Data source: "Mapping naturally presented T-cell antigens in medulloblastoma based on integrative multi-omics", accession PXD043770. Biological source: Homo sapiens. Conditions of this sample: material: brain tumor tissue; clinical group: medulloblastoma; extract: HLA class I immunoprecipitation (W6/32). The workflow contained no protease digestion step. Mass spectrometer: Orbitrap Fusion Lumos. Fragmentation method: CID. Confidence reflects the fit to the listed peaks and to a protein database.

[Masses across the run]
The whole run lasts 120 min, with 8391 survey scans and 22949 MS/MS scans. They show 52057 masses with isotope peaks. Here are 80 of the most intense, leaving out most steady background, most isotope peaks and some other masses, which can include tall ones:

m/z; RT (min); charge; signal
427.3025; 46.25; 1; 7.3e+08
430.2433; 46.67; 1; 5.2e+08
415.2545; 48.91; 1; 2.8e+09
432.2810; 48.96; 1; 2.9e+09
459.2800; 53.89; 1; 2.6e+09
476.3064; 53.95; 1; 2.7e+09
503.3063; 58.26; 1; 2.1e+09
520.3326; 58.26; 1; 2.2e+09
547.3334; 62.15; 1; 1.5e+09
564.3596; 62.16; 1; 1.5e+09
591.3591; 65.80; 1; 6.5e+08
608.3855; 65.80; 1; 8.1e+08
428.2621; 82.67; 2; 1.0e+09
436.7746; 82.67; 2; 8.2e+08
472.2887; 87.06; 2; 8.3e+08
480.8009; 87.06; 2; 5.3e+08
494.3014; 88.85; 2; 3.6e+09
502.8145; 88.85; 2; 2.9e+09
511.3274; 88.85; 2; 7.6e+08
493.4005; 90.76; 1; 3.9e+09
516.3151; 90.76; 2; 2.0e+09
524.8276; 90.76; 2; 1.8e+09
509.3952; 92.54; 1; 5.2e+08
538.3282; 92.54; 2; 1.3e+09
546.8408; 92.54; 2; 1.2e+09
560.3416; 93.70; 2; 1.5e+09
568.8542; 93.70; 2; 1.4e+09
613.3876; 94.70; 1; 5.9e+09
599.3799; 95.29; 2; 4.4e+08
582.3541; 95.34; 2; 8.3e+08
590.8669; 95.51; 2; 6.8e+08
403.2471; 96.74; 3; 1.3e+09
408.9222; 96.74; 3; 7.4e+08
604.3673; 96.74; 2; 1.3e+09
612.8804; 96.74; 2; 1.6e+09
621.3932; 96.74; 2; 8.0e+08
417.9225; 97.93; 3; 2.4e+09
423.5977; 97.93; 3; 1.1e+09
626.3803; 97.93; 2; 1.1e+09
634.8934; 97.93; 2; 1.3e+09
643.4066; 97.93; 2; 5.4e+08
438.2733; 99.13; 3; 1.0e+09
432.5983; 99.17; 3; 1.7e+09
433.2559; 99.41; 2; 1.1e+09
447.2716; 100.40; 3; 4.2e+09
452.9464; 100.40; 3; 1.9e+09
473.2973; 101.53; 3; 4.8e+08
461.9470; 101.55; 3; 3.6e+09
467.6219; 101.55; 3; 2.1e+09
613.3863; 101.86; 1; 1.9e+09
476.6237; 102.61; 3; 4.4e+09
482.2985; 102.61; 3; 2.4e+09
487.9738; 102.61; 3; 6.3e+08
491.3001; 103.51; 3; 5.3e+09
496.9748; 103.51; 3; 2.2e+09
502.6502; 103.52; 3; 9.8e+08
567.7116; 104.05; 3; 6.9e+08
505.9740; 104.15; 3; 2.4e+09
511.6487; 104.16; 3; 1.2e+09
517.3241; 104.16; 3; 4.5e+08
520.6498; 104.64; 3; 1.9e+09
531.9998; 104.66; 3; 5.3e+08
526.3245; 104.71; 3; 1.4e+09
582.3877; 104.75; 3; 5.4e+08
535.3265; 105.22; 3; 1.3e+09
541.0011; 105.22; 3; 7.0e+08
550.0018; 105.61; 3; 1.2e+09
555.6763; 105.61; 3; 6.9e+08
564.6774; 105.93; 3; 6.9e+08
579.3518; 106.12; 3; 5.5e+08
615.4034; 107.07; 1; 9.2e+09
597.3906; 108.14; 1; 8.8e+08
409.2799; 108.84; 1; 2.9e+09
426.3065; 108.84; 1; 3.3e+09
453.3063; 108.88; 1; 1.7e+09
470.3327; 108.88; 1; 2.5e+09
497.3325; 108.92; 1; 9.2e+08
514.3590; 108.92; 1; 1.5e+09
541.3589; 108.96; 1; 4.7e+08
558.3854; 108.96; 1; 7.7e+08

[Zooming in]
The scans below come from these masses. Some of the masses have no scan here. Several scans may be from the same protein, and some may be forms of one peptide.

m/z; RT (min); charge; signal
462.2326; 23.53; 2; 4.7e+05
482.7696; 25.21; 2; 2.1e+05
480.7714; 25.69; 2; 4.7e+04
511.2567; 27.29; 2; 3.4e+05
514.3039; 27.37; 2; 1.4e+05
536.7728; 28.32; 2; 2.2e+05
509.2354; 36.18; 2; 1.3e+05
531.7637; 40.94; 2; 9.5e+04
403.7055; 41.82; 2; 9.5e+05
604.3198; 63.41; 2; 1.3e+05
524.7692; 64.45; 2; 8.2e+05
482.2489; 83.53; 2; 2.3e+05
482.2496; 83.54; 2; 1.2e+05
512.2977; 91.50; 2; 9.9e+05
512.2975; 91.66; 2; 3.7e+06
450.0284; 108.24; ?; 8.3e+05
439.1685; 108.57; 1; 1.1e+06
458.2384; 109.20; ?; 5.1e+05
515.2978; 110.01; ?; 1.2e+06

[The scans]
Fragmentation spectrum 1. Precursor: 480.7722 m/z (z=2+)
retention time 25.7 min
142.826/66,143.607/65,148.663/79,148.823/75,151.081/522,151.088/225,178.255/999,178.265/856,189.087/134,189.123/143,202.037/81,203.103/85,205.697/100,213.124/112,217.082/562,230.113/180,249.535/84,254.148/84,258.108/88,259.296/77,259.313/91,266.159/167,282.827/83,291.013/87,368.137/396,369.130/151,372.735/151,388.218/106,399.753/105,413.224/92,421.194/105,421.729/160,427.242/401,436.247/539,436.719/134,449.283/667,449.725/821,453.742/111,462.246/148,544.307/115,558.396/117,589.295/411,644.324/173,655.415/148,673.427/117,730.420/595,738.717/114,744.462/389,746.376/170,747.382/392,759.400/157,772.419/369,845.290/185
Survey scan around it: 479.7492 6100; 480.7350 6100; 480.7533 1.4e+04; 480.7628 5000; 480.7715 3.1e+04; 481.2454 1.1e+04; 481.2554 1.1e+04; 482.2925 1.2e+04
Identified fragments:
189.123 y2
558.396 y5
673.427 y6
744.462 y7
372.735 y7 2+
217.082 b2
644.324 b6
772.419 b7
436.247 b8 2+
655.415 y6-H2O
427.242 b8-H2O 2+
189.087 a2
Match: SEADKIKVA
Match probability: 0.98

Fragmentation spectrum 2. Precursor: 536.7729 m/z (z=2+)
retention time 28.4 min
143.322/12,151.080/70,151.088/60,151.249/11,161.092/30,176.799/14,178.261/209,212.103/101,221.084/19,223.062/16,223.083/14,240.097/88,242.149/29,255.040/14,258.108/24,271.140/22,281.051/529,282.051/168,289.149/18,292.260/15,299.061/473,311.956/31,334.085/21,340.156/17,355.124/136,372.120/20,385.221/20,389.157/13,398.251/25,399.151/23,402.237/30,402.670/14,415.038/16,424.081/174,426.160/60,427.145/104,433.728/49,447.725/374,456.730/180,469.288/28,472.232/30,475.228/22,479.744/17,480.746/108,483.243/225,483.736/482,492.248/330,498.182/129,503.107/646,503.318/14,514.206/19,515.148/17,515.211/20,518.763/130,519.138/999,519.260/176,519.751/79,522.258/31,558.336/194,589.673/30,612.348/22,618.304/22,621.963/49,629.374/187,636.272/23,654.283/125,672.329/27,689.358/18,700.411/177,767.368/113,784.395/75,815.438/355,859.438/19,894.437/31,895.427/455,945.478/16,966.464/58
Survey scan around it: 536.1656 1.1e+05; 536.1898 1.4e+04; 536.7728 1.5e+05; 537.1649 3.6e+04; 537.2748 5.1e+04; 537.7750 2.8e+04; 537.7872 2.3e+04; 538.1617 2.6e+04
Identified fragments:
161.092 y2
289.149 y3
402.237 y4
558.336 y5
629.374 y6
700.411 y7
815.438 y8
258.108 b2
515.211 b5
784.395 b7
456.730 b8 2+
492.248 b9 2+
271.140 y3-H2O
612.348 y6-NH3
240.097 b2-H2O
355.124 b3-H2O
426.160 b4-H2O
427.145 b4-NH3
498.182 b5-NH3
654.283 b6-NH3
767.368 b7-NH3
894.437 b8-H2O
895.427 b8-NH3
447.725 b8-H2O 2+
966.464 b9-NH3
483.243 b9-H2O 2+
483.736 b9-NH3 2+
242.149 int(LQ)
398.251 int(RLQ)
469.288 int(ARLQ)
Match: QEDAARLQAA
Match probability: 0.99

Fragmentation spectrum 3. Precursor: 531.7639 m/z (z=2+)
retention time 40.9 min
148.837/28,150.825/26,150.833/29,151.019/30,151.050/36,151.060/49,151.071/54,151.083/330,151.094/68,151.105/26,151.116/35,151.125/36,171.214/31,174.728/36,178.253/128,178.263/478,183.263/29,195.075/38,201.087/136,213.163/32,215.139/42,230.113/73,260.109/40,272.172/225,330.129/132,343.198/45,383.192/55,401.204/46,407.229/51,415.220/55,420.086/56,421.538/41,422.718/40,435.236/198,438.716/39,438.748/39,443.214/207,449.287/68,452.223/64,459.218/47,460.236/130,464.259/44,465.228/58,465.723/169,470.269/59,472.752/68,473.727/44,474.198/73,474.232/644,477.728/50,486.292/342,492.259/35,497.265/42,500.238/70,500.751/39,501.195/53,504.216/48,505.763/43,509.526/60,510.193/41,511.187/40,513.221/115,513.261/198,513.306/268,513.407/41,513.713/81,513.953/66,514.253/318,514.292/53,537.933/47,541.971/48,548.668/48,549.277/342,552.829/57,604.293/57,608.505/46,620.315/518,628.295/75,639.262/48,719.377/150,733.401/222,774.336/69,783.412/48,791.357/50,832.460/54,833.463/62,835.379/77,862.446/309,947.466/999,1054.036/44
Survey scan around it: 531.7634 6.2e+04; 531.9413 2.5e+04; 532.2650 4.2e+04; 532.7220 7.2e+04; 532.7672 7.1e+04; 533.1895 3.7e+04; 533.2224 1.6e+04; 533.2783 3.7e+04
Identified fragments:
272.172 y2
435.236 y3
549.277 y4
620.315 y5
733.401 y6
862.446 y7
201.087 b2
330.129 b3
443.214 b4
514.253 b5
628.295 b6
791.357 b7
947.466 b8
474.232 b8 2+
422.718 y7-H2O 2+
774.336 b7-NH3
465.228 b8-H2O 2+
465.723 b8-NH3 2+
415.220 a4
Match: AEEIANYRP
Match probability: 0.99

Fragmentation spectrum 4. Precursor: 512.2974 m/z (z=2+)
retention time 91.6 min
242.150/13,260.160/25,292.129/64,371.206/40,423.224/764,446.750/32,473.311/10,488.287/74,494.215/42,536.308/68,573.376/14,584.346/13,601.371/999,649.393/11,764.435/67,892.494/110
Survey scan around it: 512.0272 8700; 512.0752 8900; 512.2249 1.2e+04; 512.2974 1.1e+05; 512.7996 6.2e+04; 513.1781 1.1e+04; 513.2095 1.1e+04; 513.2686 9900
Identified fragments:
260.160 y2
423.224 y3
536.308 y4
649.393 y5
488.287 b4
601.371 b5
764.435 b6
892.494 b7
242.150 y2-H2O
584.346 b5-NH3
573.376 a5
292.129 int(YQ)
Match: VQFLIYQI
Match probability: 0.99

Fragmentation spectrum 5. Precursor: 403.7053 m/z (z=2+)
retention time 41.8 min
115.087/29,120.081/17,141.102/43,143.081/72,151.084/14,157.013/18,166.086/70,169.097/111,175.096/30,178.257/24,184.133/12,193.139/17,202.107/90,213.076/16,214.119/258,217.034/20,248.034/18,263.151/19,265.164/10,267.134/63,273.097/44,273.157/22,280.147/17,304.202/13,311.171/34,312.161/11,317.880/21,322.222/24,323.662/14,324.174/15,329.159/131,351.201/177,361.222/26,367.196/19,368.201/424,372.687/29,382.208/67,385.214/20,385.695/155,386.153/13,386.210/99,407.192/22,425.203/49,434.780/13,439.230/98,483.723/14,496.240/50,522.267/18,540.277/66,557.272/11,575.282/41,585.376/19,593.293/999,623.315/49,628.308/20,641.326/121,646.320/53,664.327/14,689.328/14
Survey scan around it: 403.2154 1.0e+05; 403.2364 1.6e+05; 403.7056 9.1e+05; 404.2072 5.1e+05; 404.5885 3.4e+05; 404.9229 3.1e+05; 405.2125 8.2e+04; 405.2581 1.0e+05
Identified fragments:
166.086 y1
267.134 y2
425.203 y4
496.240 y5
593.293 y6
664.327 y7
143.081 b2
214.119 b3
311.171 b4
382.208 b5
439.230 b6
540.277 b7
641.326 b8
407.192 y4-H2O
575.282 y6-H2O
646.320 y7-H2O
522.267 b7-H2O
623.315 b8-H2O
115.087 a2
141.102 int(AP-CO)
169.097 int(AP)
120.081 immonium F
Match: AAAPAGTTF
Match probability: 0.99

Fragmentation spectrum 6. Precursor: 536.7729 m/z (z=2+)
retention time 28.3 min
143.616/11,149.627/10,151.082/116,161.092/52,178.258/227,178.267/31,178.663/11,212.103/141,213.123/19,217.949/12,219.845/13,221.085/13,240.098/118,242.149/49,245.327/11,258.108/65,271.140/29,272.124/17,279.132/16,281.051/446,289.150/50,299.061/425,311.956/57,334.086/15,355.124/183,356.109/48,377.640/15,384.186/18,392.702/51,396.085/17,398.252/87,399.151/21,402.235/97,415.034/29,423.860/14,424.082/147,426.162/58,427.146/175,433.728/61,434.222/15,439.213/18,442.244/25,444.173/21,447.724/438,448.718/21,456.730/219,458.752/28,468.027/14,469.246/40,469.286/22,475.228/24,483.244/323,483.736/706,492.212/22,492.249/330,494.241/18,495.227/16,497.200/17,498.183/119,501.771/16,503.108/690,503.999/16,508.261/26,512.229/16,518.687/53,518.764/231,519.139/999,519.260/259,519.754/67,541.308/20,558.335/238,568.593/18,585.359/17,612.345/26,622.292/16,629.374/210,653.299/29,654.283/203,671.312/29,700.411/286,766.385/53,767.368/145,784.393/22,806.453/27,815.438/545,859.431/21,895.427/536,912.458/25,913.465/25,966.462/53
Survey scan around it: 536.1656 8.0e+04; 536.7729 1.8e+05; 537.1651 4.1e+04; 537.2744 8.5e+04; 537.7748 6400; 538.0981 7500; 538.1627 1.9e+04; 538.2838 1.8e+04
Same precursor as scan 2 and at about the same time. The peaks in common include that scan's b9 2+, y2, y3, y4, y5, y6, y7 and y8.
Identified fragments:
161.092 y2
289.150 y3
402.235 y4
558.335 y5
629.374 y6
700.411 y7
815.438 y8
258.108 b2
444.173 b4
671.312 b6
784.393 b7
392.702 b7 2+
912.458 b8
456.730 b8 2+
492.249 b9 2+
271.140 y3-H2O
272.124 y3-NH3
541.308 y5-NH3
612.345 y6-NH3
240.098 b2-H2O
355.124 b3-H2O
356.109 b3-NH3
426.162 b4-H2O
427.146 b4-NH3
497.200 b5-H2O
498.183 b5-NH3
653.299 b6-H2O
654.283 b6-NH3
766.385 b7-H2O
767.368 b7-NH3
384.186 b7-NH3 2+
895.427 b8-NH3
447.724 b8-H2O 2+
966.462 b9-NH3
483.244 b9-H2O 2+
483.736 b9-NH3 2+
242.149 int(LQ)
398.252 int(RLQ)
469.286 int(ARLQ)
913.465 b8 13C
Match: QEDAARLQAA
Match probability: 0.99

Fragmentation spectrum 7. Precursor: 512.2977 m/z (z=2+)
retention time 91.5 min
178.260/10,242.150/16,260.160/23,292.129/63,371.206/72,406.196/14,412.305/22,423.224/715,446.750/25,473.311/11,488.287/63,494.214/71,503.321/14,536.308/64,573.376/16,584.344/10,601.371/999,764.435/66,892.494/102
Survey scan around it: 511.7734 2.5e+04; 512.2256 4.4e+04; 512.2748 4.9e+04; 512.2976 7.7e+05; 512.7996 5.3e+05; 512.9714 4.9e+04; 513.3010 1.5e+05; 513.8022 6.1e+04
The same precursor as scan 4 and at about the same time. Recurring here: that scan's b4, b5, b6, b7, y2, y3 and y4.
Identified fragments:
260.160 y2
423.224 y3
536.308 y4
488.287 b4
601.371 b5
764.435 b6
892.494 b7
242.150 y2-H2O
406.196 y3-NH3
584.344 b5-NH3
573.376 a5
292.129 int(YQ)
Match: VQFLIYQI
Match probability: 0.99

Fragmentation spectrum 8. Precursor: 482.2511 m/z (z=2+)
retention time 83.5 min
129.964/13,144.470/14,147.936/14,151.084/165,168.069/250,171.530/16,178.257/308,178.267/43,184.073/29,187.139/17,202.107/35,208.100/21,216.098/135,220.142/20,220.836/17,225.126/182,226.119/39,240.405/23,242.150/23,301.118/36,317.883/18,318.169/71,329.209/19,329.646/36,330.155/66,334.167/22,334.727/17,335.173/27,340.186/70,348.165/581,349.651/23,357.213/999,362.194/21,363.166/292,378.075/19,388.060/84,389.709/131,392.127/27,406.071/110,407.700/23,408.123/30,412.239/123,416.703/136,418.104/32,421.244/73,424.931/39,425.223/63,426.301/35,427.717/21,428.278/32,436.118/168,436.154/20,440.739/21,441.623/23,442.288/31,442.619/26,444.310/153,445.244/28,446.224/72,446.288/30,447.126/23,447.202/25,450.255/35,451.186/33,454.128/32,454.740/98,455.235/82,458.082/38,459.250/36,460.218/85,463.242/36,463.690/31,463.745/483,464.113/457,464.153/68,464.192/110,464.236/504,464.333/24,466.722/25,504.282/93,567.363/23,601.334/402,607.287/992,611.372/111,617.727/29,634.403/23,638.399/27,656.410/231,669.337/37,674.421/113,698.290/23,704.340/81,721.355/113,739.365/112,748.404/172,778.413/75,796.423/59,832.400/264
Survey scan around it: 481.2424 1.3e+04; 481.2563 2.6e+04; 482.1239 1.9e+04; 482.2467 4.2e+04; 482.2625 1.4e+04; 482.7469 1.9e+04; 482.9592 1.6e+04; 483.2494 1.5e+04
Identified fragments:
357.213 y3
504.282 y4
601.334 y5
748.404 y6
216.098 b2
363.166 b3
460.218 b4
607.287 b5
704.340 b6
832.400 b7
242.150 y2-H2O
340.186 y3-NH3
335.173 a3
Match: SQFPFPQI
Match probability: 0.99

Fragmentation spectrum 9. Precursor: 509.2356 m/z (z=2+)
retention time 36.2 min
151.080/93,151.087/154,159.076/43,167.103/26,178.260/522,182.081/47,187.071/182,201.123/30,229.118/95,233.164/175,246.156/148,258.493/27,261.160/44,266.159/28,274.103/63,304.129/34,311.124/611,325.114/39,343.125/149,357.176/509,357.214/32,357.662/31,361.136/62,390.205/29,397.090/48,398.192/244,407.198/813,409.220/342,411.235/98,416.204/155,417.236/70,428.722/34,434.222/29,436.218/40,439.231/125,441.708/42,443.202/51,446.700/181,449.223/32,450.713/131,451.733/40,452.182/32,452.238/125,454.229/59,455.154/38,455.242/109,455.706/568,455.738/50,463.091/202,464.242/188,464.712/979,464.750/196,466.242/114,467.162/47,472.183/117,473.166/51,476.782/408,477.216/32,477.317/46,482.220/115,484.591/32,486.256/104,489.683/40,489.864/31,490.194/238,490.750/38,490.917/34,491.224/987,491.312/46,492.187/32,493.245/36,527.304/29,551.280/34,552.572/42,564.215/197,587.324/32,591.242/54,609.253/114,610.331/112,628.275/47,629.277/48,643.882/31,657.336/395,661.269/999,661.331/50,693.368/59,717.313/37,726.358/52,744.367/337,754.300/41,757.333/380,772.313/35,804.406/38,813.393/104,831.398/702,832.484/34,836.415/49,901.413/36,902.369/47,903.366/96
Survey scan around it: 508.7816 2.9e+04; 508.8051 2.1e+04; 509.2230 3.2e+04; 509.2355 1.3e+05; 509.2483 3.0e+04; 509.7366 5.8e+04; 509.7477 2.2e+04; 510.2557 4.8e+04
Identified fragments:
246.156 y2
409.220 y3
657.336 y5
744.367 y6
831.398 y7
416.204 y7 2+
187.071 b2
274.103 b3
361.136 b4
609.253 b6
772.313 b7
464.712 b8 2+
493.245 y4-NH3
726.358 y6-H2O
813.393 y7-H2O
407.198 y7-H2O 2+
343.125 b4-H2O
490.194 b5-H2O
591.242 b6-H2O
754.300 b7-H2O
455.706 b8-H2O 2+
159.076 a2
Match: GESSFTYRA
Match probability: 0.99

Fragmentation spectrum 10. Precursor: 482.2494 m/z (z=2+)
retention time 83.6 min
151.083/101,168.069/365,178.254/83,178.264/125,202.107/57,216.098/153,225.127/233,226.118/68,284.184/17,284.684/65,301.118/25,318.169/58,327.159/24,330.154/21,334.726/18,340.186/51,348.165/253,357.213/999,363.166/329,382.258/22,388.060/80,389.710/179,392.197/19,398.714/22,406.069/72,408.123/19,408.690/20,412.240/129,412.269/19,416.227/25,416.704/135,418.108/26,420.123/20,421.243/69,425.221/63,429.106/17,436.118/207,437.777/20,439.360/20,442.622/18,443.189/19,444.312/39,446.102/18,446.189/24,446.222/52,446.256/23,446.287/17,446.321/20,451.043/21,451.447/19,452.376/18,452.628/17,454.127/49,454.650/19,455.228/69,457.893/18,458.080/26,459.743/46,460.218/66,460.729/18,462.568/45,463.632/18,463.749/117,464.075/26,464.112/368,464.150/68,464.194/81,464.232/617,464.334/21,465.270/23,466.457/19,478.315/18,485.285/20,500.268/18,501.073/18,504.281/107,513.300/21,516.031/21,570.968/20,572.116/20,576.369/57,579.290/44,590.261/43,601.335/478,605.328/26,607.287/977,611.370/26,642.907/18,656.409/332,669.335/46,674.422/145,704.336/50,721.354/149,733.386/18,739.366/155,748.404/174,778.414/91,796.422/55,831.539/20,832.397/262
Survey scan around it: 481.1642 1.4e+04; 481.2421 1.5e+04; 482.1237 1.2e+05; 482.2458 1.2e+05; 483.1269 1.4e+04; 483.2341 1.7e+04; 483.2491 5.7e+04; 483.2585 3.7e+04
The same precursor as scan 8 and at about the same time. The peaks in common include scan 8's b4, b5, b6, b7, y3, y4, y5 and y6.
Identified fragments:
357.213 y3
504.281 y4
601.335 y5
748.404 y6
216.098 b2
363.166 b3
460.218 b4
607.287 b5
704.336 b6
832.397 b7
340.186 y3-NH3
443.189 b4-NH3
590.261 b5-NH3
579.290 a5
392.197 int(FPF)
Match: SQFPFPQI
Match probability: 0.99

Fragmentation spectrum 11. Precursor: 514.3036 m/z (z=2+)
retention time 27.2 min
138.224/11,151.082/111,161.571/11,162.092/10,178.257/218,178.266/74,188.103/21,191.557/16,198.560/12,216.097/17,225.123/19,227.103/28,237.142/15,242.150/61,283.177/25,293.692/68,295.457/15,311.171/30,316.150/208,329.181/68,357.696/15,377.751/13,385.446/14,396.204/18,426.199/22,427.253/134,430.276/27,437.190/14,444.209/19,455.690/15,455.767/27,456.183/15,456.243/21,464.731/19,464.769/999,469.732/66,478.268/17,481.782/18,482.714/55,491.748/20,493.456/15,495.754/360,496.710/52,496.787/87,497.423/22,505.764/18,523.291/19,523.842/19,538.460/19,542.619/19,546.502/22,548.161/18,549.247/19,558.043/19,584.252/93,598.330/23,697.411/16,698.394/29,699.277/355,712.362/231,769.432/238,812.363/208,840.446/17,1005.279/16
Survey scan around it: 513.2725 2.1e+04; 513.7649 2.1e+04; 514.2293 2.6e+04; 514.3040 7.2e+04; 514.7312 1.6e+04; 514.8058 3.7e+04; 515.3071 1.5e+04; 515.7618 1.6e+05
Identified fragments:
430.276 y4
293.692 y5 2+
242.150 b2
598.330 b5
427.253 b7 2+
455.767 b8 2+
698.394 y6-NH3
769.432 y7-NH3
225.123 b2-NH3
Match: IQAERVRGV
Match probability: 0.90
Probably co-isolated: NTIDPSHPM[Oxidation] (2+), giving b2 216.097, b3 329.181, b4 444.209, y5 584.252, y6 699.277, y7 812.363

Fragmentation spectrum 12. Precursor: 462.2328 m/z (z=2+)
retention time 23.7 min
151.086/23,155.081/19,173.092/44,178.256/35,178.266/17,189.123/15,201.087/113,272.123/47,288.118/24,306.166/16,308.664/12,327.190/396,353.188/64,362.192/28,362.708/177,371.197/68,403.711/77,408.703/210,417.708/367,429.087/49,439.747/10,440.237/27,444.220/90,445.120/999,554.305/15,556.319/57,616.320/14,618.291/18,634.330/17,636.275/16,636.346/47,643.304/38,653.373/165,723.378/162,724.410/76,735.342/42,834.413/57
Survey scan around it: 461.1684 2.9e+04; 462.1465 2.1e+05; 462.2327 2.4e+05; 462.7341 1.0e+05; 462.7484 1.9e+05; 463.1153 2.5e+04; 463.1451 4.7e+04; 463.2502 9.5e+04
Identified fragments:
189.123 y2
636.346 y6
723.378 y7
362.192 y7 2+
201.087 b2
288.118 b3
636.275 b6
735.342 b7
834.413 b8
417.708 b8 2+
353.188 y7-H2O 2+
408.703 b8-H2O 2+
173.092 a2
Match: AESPNHVVA
Match probability: 0.99

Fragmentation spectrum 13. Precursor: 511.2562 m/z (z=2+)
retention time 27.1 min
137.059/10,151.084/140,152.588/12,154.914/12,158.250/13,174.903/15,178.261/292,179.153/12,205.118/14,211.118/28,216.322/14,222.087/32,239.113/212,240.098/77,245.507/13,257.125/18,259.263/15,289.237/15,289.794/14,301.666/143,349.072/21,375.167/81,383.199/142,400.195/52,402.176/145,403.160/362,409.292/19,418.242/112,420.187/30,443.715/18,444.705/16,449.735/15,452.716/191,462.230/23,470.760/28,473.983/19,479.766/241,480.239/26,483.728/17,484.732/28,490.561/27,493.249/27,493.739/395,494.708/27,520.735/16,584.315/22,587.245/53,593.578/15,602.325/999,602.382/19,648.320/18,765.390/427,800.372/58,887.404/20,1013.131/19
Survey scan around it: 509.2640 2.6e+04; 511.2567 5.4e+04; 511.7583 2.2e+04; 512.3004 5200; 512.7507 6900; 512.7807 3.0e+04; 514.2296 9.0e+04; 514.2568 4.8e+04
Identified fragments:
205.118 y2
418.242 y4
602.325 y6
301.666 y6 2+
765.390 y7
383.199 y7 2+
257.125 b2
420.187 b3
452.716 b8 2+
584.315 y6-H2O
239.113 b2-H2O
240.098 b2-NH3
402.176 b3-H2O
403.160 b3-NH3
587.245 b5-NH3
800.372 b7-NH3
400.195 b7-H2O 2+
887.404 b8-NH3
443.715 b8-H2O 2+
Match: QQYPSGRSV
Match probability: 0.99

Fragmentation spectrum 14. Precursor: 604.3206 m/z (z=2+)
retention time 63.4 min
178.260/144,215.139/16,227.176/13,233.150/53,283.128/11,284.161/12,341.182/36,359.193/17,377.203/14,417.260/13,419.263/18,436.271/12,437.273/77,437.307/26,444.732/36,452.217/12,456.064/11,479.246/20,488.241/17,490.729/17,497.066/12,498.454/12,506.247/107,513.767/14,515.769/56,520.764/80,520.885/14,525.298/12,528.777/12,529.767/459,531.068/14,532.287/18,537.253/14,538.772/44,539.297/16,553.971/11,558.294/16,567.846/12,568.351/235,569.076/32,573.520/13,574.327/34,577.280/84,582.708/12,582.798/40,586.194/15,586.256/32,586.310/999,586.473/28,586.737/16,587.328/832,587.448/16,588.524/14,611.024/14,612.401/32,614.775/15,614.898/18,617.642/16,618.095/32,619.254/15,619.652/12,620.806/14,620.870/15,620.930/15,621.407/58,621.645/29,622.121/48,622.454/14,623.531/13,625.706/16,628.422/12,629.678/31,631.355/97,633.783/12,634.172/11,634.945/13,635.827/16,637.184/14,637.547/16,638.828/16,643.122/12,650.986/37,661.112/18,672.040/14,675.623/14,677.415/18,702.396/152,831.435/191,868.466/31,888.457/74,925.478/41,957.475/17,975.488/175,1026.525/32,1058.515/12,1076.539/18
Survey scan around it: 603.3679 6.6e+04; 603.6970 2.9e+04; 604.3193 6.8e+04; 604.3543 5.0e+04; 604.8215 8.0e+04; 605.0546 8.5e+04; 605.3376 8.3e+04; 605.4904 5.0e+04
Identified fragments:
233.150 y2
377.203 y4
506.247 y5
577.280 y6
417.260 b3
532.287 b4
631.355 b5
702.396 b6
831.435 b7
888.457 b8
444.732 b8 2+
975.488 b9
1076.539 b10
538.772 b10 2+
215.139 y2-H2O
359.193 y4-H2O
957.475 b9-H2O
479.246 b9-H2O 2+
529.767 b10-H2O 2+
Match: RLFDVAEGSTL
Match probability: 0.99

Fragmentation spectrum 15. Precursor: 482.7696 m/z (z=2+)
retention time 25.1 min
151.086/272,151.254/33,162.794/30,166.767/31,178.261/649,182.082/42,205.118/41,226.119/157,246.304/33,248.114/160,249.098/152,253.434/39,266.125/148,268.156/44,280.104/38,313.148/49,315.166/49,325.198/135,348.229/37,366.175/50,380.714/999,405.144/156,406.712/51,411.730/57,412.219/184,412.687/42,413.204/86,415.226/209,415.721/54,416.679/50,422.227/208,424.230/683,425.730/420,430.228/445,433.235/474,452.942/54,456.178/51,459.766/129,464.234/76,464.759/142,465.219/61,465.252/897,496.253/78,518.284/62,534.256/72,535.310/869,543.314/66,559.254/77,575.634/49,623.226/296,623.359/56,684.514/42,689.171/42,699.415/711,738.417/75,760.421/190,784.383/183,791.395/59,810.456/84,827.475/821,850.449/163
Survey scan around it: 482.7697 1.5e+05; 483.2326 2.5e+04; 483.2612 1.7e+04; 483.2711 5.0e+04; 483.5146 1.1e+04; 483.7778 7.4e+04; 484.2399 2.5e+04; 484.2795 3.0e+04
Identified fragments:
205.118 y2
430.228 y4
543.314 y5
699.415 y6
827.475 y7
266.125 b2
422.227 b3
535.310 b4
268.156 b4 2+
760.421 b6
380.714 b6 2+
424.230 b7 2+
315.166 y3-H2O
412.219 y4-H2O
413.204 y4-NH3
248.114 b2-H2O
249.098 b2-NH3
518.284 b4-NH3
415.226 b7-H2O 2+
415.721 b7-NH3 2+
226.119 int(PQ)
313.148 int(PQS)
Match: HQRIPQSV
Match probability: 0.99

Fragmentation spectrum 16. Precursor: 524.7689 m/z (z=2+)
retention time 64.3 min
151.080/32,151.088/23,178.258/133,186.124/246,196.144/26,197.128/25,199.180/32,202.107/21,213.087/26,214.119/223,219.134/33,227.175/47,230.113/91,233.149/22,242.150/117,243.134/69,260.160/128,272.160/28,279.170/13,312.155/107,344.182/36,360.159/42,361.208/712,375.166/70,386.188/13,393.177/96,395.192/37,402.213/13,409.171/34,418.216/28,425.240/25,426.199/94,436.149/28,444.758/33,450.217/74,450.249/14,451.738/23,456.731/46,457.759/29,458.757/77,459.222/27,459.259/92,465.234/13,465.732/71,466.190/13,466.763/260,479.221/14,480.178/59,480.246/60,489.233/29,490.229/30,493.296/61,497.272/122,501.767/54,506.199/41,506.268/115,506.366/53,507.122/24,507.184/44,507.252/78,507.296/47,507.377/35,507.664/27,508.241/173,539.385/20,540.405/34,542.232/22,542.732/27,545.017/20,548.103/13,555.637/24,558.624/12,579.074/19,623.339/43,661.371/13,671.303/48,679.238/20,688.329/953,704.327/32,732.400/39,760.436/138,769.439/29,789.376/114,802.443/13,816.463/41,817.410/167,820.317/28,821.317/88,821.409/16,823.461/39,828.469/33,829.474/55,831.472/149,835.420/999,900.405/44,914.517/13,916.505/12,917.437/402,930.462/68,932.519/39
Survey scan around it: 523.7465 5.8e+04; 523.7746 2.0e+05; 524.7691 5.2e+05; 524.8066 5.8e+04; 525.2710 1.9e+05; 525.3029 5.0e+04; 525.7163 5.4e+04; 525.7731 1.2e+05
Identified fragments:
260.160 y2
361.208 y3
623.339 y5
835.420 y7
214.119 b2
426.199 b4
688.329 b6
789.376 b7
917.437 b8
242.150 y2-H2O
243.134 y2-NH3
344.182 y3-NH3
817.410 y7-H2O
409.171 b4-NH3
507.252 b5-H2O
508.241 b5-NH3
671.303 b6-NH3
900.405 b8-NH3
186.124 a2
197.128 int(VP)
213.087 int(PD)
230.113 int(TQ)
312.155 int(VPD)
375.166 int(YTQ-H2O)
393.177 int(YTQ)
704.327 int(PDVYTQ)
Match: NVPDVYTQI
Match probability: 0.99

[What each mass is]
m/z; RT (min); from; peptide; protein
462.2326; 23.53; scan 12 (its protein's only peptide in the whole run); AESPNHVVA; P4HA3 (rests on one peptide)
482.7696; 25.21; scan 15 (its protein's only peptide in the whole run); HQRIPQSV; SLC29A1 (rests on one peptide)
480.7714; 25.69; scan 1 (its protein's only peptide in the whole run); SEADKIKVA; IMPDH2 (rests on one peptide)
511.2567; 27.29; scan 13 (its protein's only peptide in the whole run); QQYPSGRSV; TEP1 (rests on one peptide)
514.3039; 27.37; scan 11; IQAERVRGV; SPTBN1
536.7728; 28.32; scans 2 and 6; QEDAARLQAA; SPTBN1
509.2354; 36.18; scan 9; GESSFTYRA; SCAF11
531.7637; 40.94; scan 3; AEEIANYRP; SPTBN1
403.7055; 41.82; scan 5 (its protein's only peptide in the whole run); AAAPAGTTF; RBM38 (rests on one peptide)
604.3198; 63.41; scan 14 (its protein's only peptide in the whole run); RLFDVAEGSTL; PDE5A (rests on one peptide)
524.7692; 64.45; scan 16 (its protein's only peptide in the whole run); NVPDVYTQI; SPAG16 (rests on one peptide)
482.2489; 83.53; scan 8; SQFPFPQI; DST
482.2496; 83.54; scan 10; SQFPFPQI; DST
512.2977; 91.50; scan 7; VQFLIYQI; MAPK14
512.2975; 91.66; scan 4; VQFLIYQI; MAPK14
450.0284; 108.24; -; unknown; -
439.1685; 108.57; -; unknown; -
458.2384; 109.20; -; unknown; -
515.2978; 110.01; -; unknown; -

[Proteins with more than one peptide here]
- Scans 2, 3, 6 and 11: 3 peptides of Spectrin beta chain, non-erythrocytic 1 (SPTBN1, Q01082). These scans cover residues 579-587, 790-798 and 1864-1873 of its 2364 residues.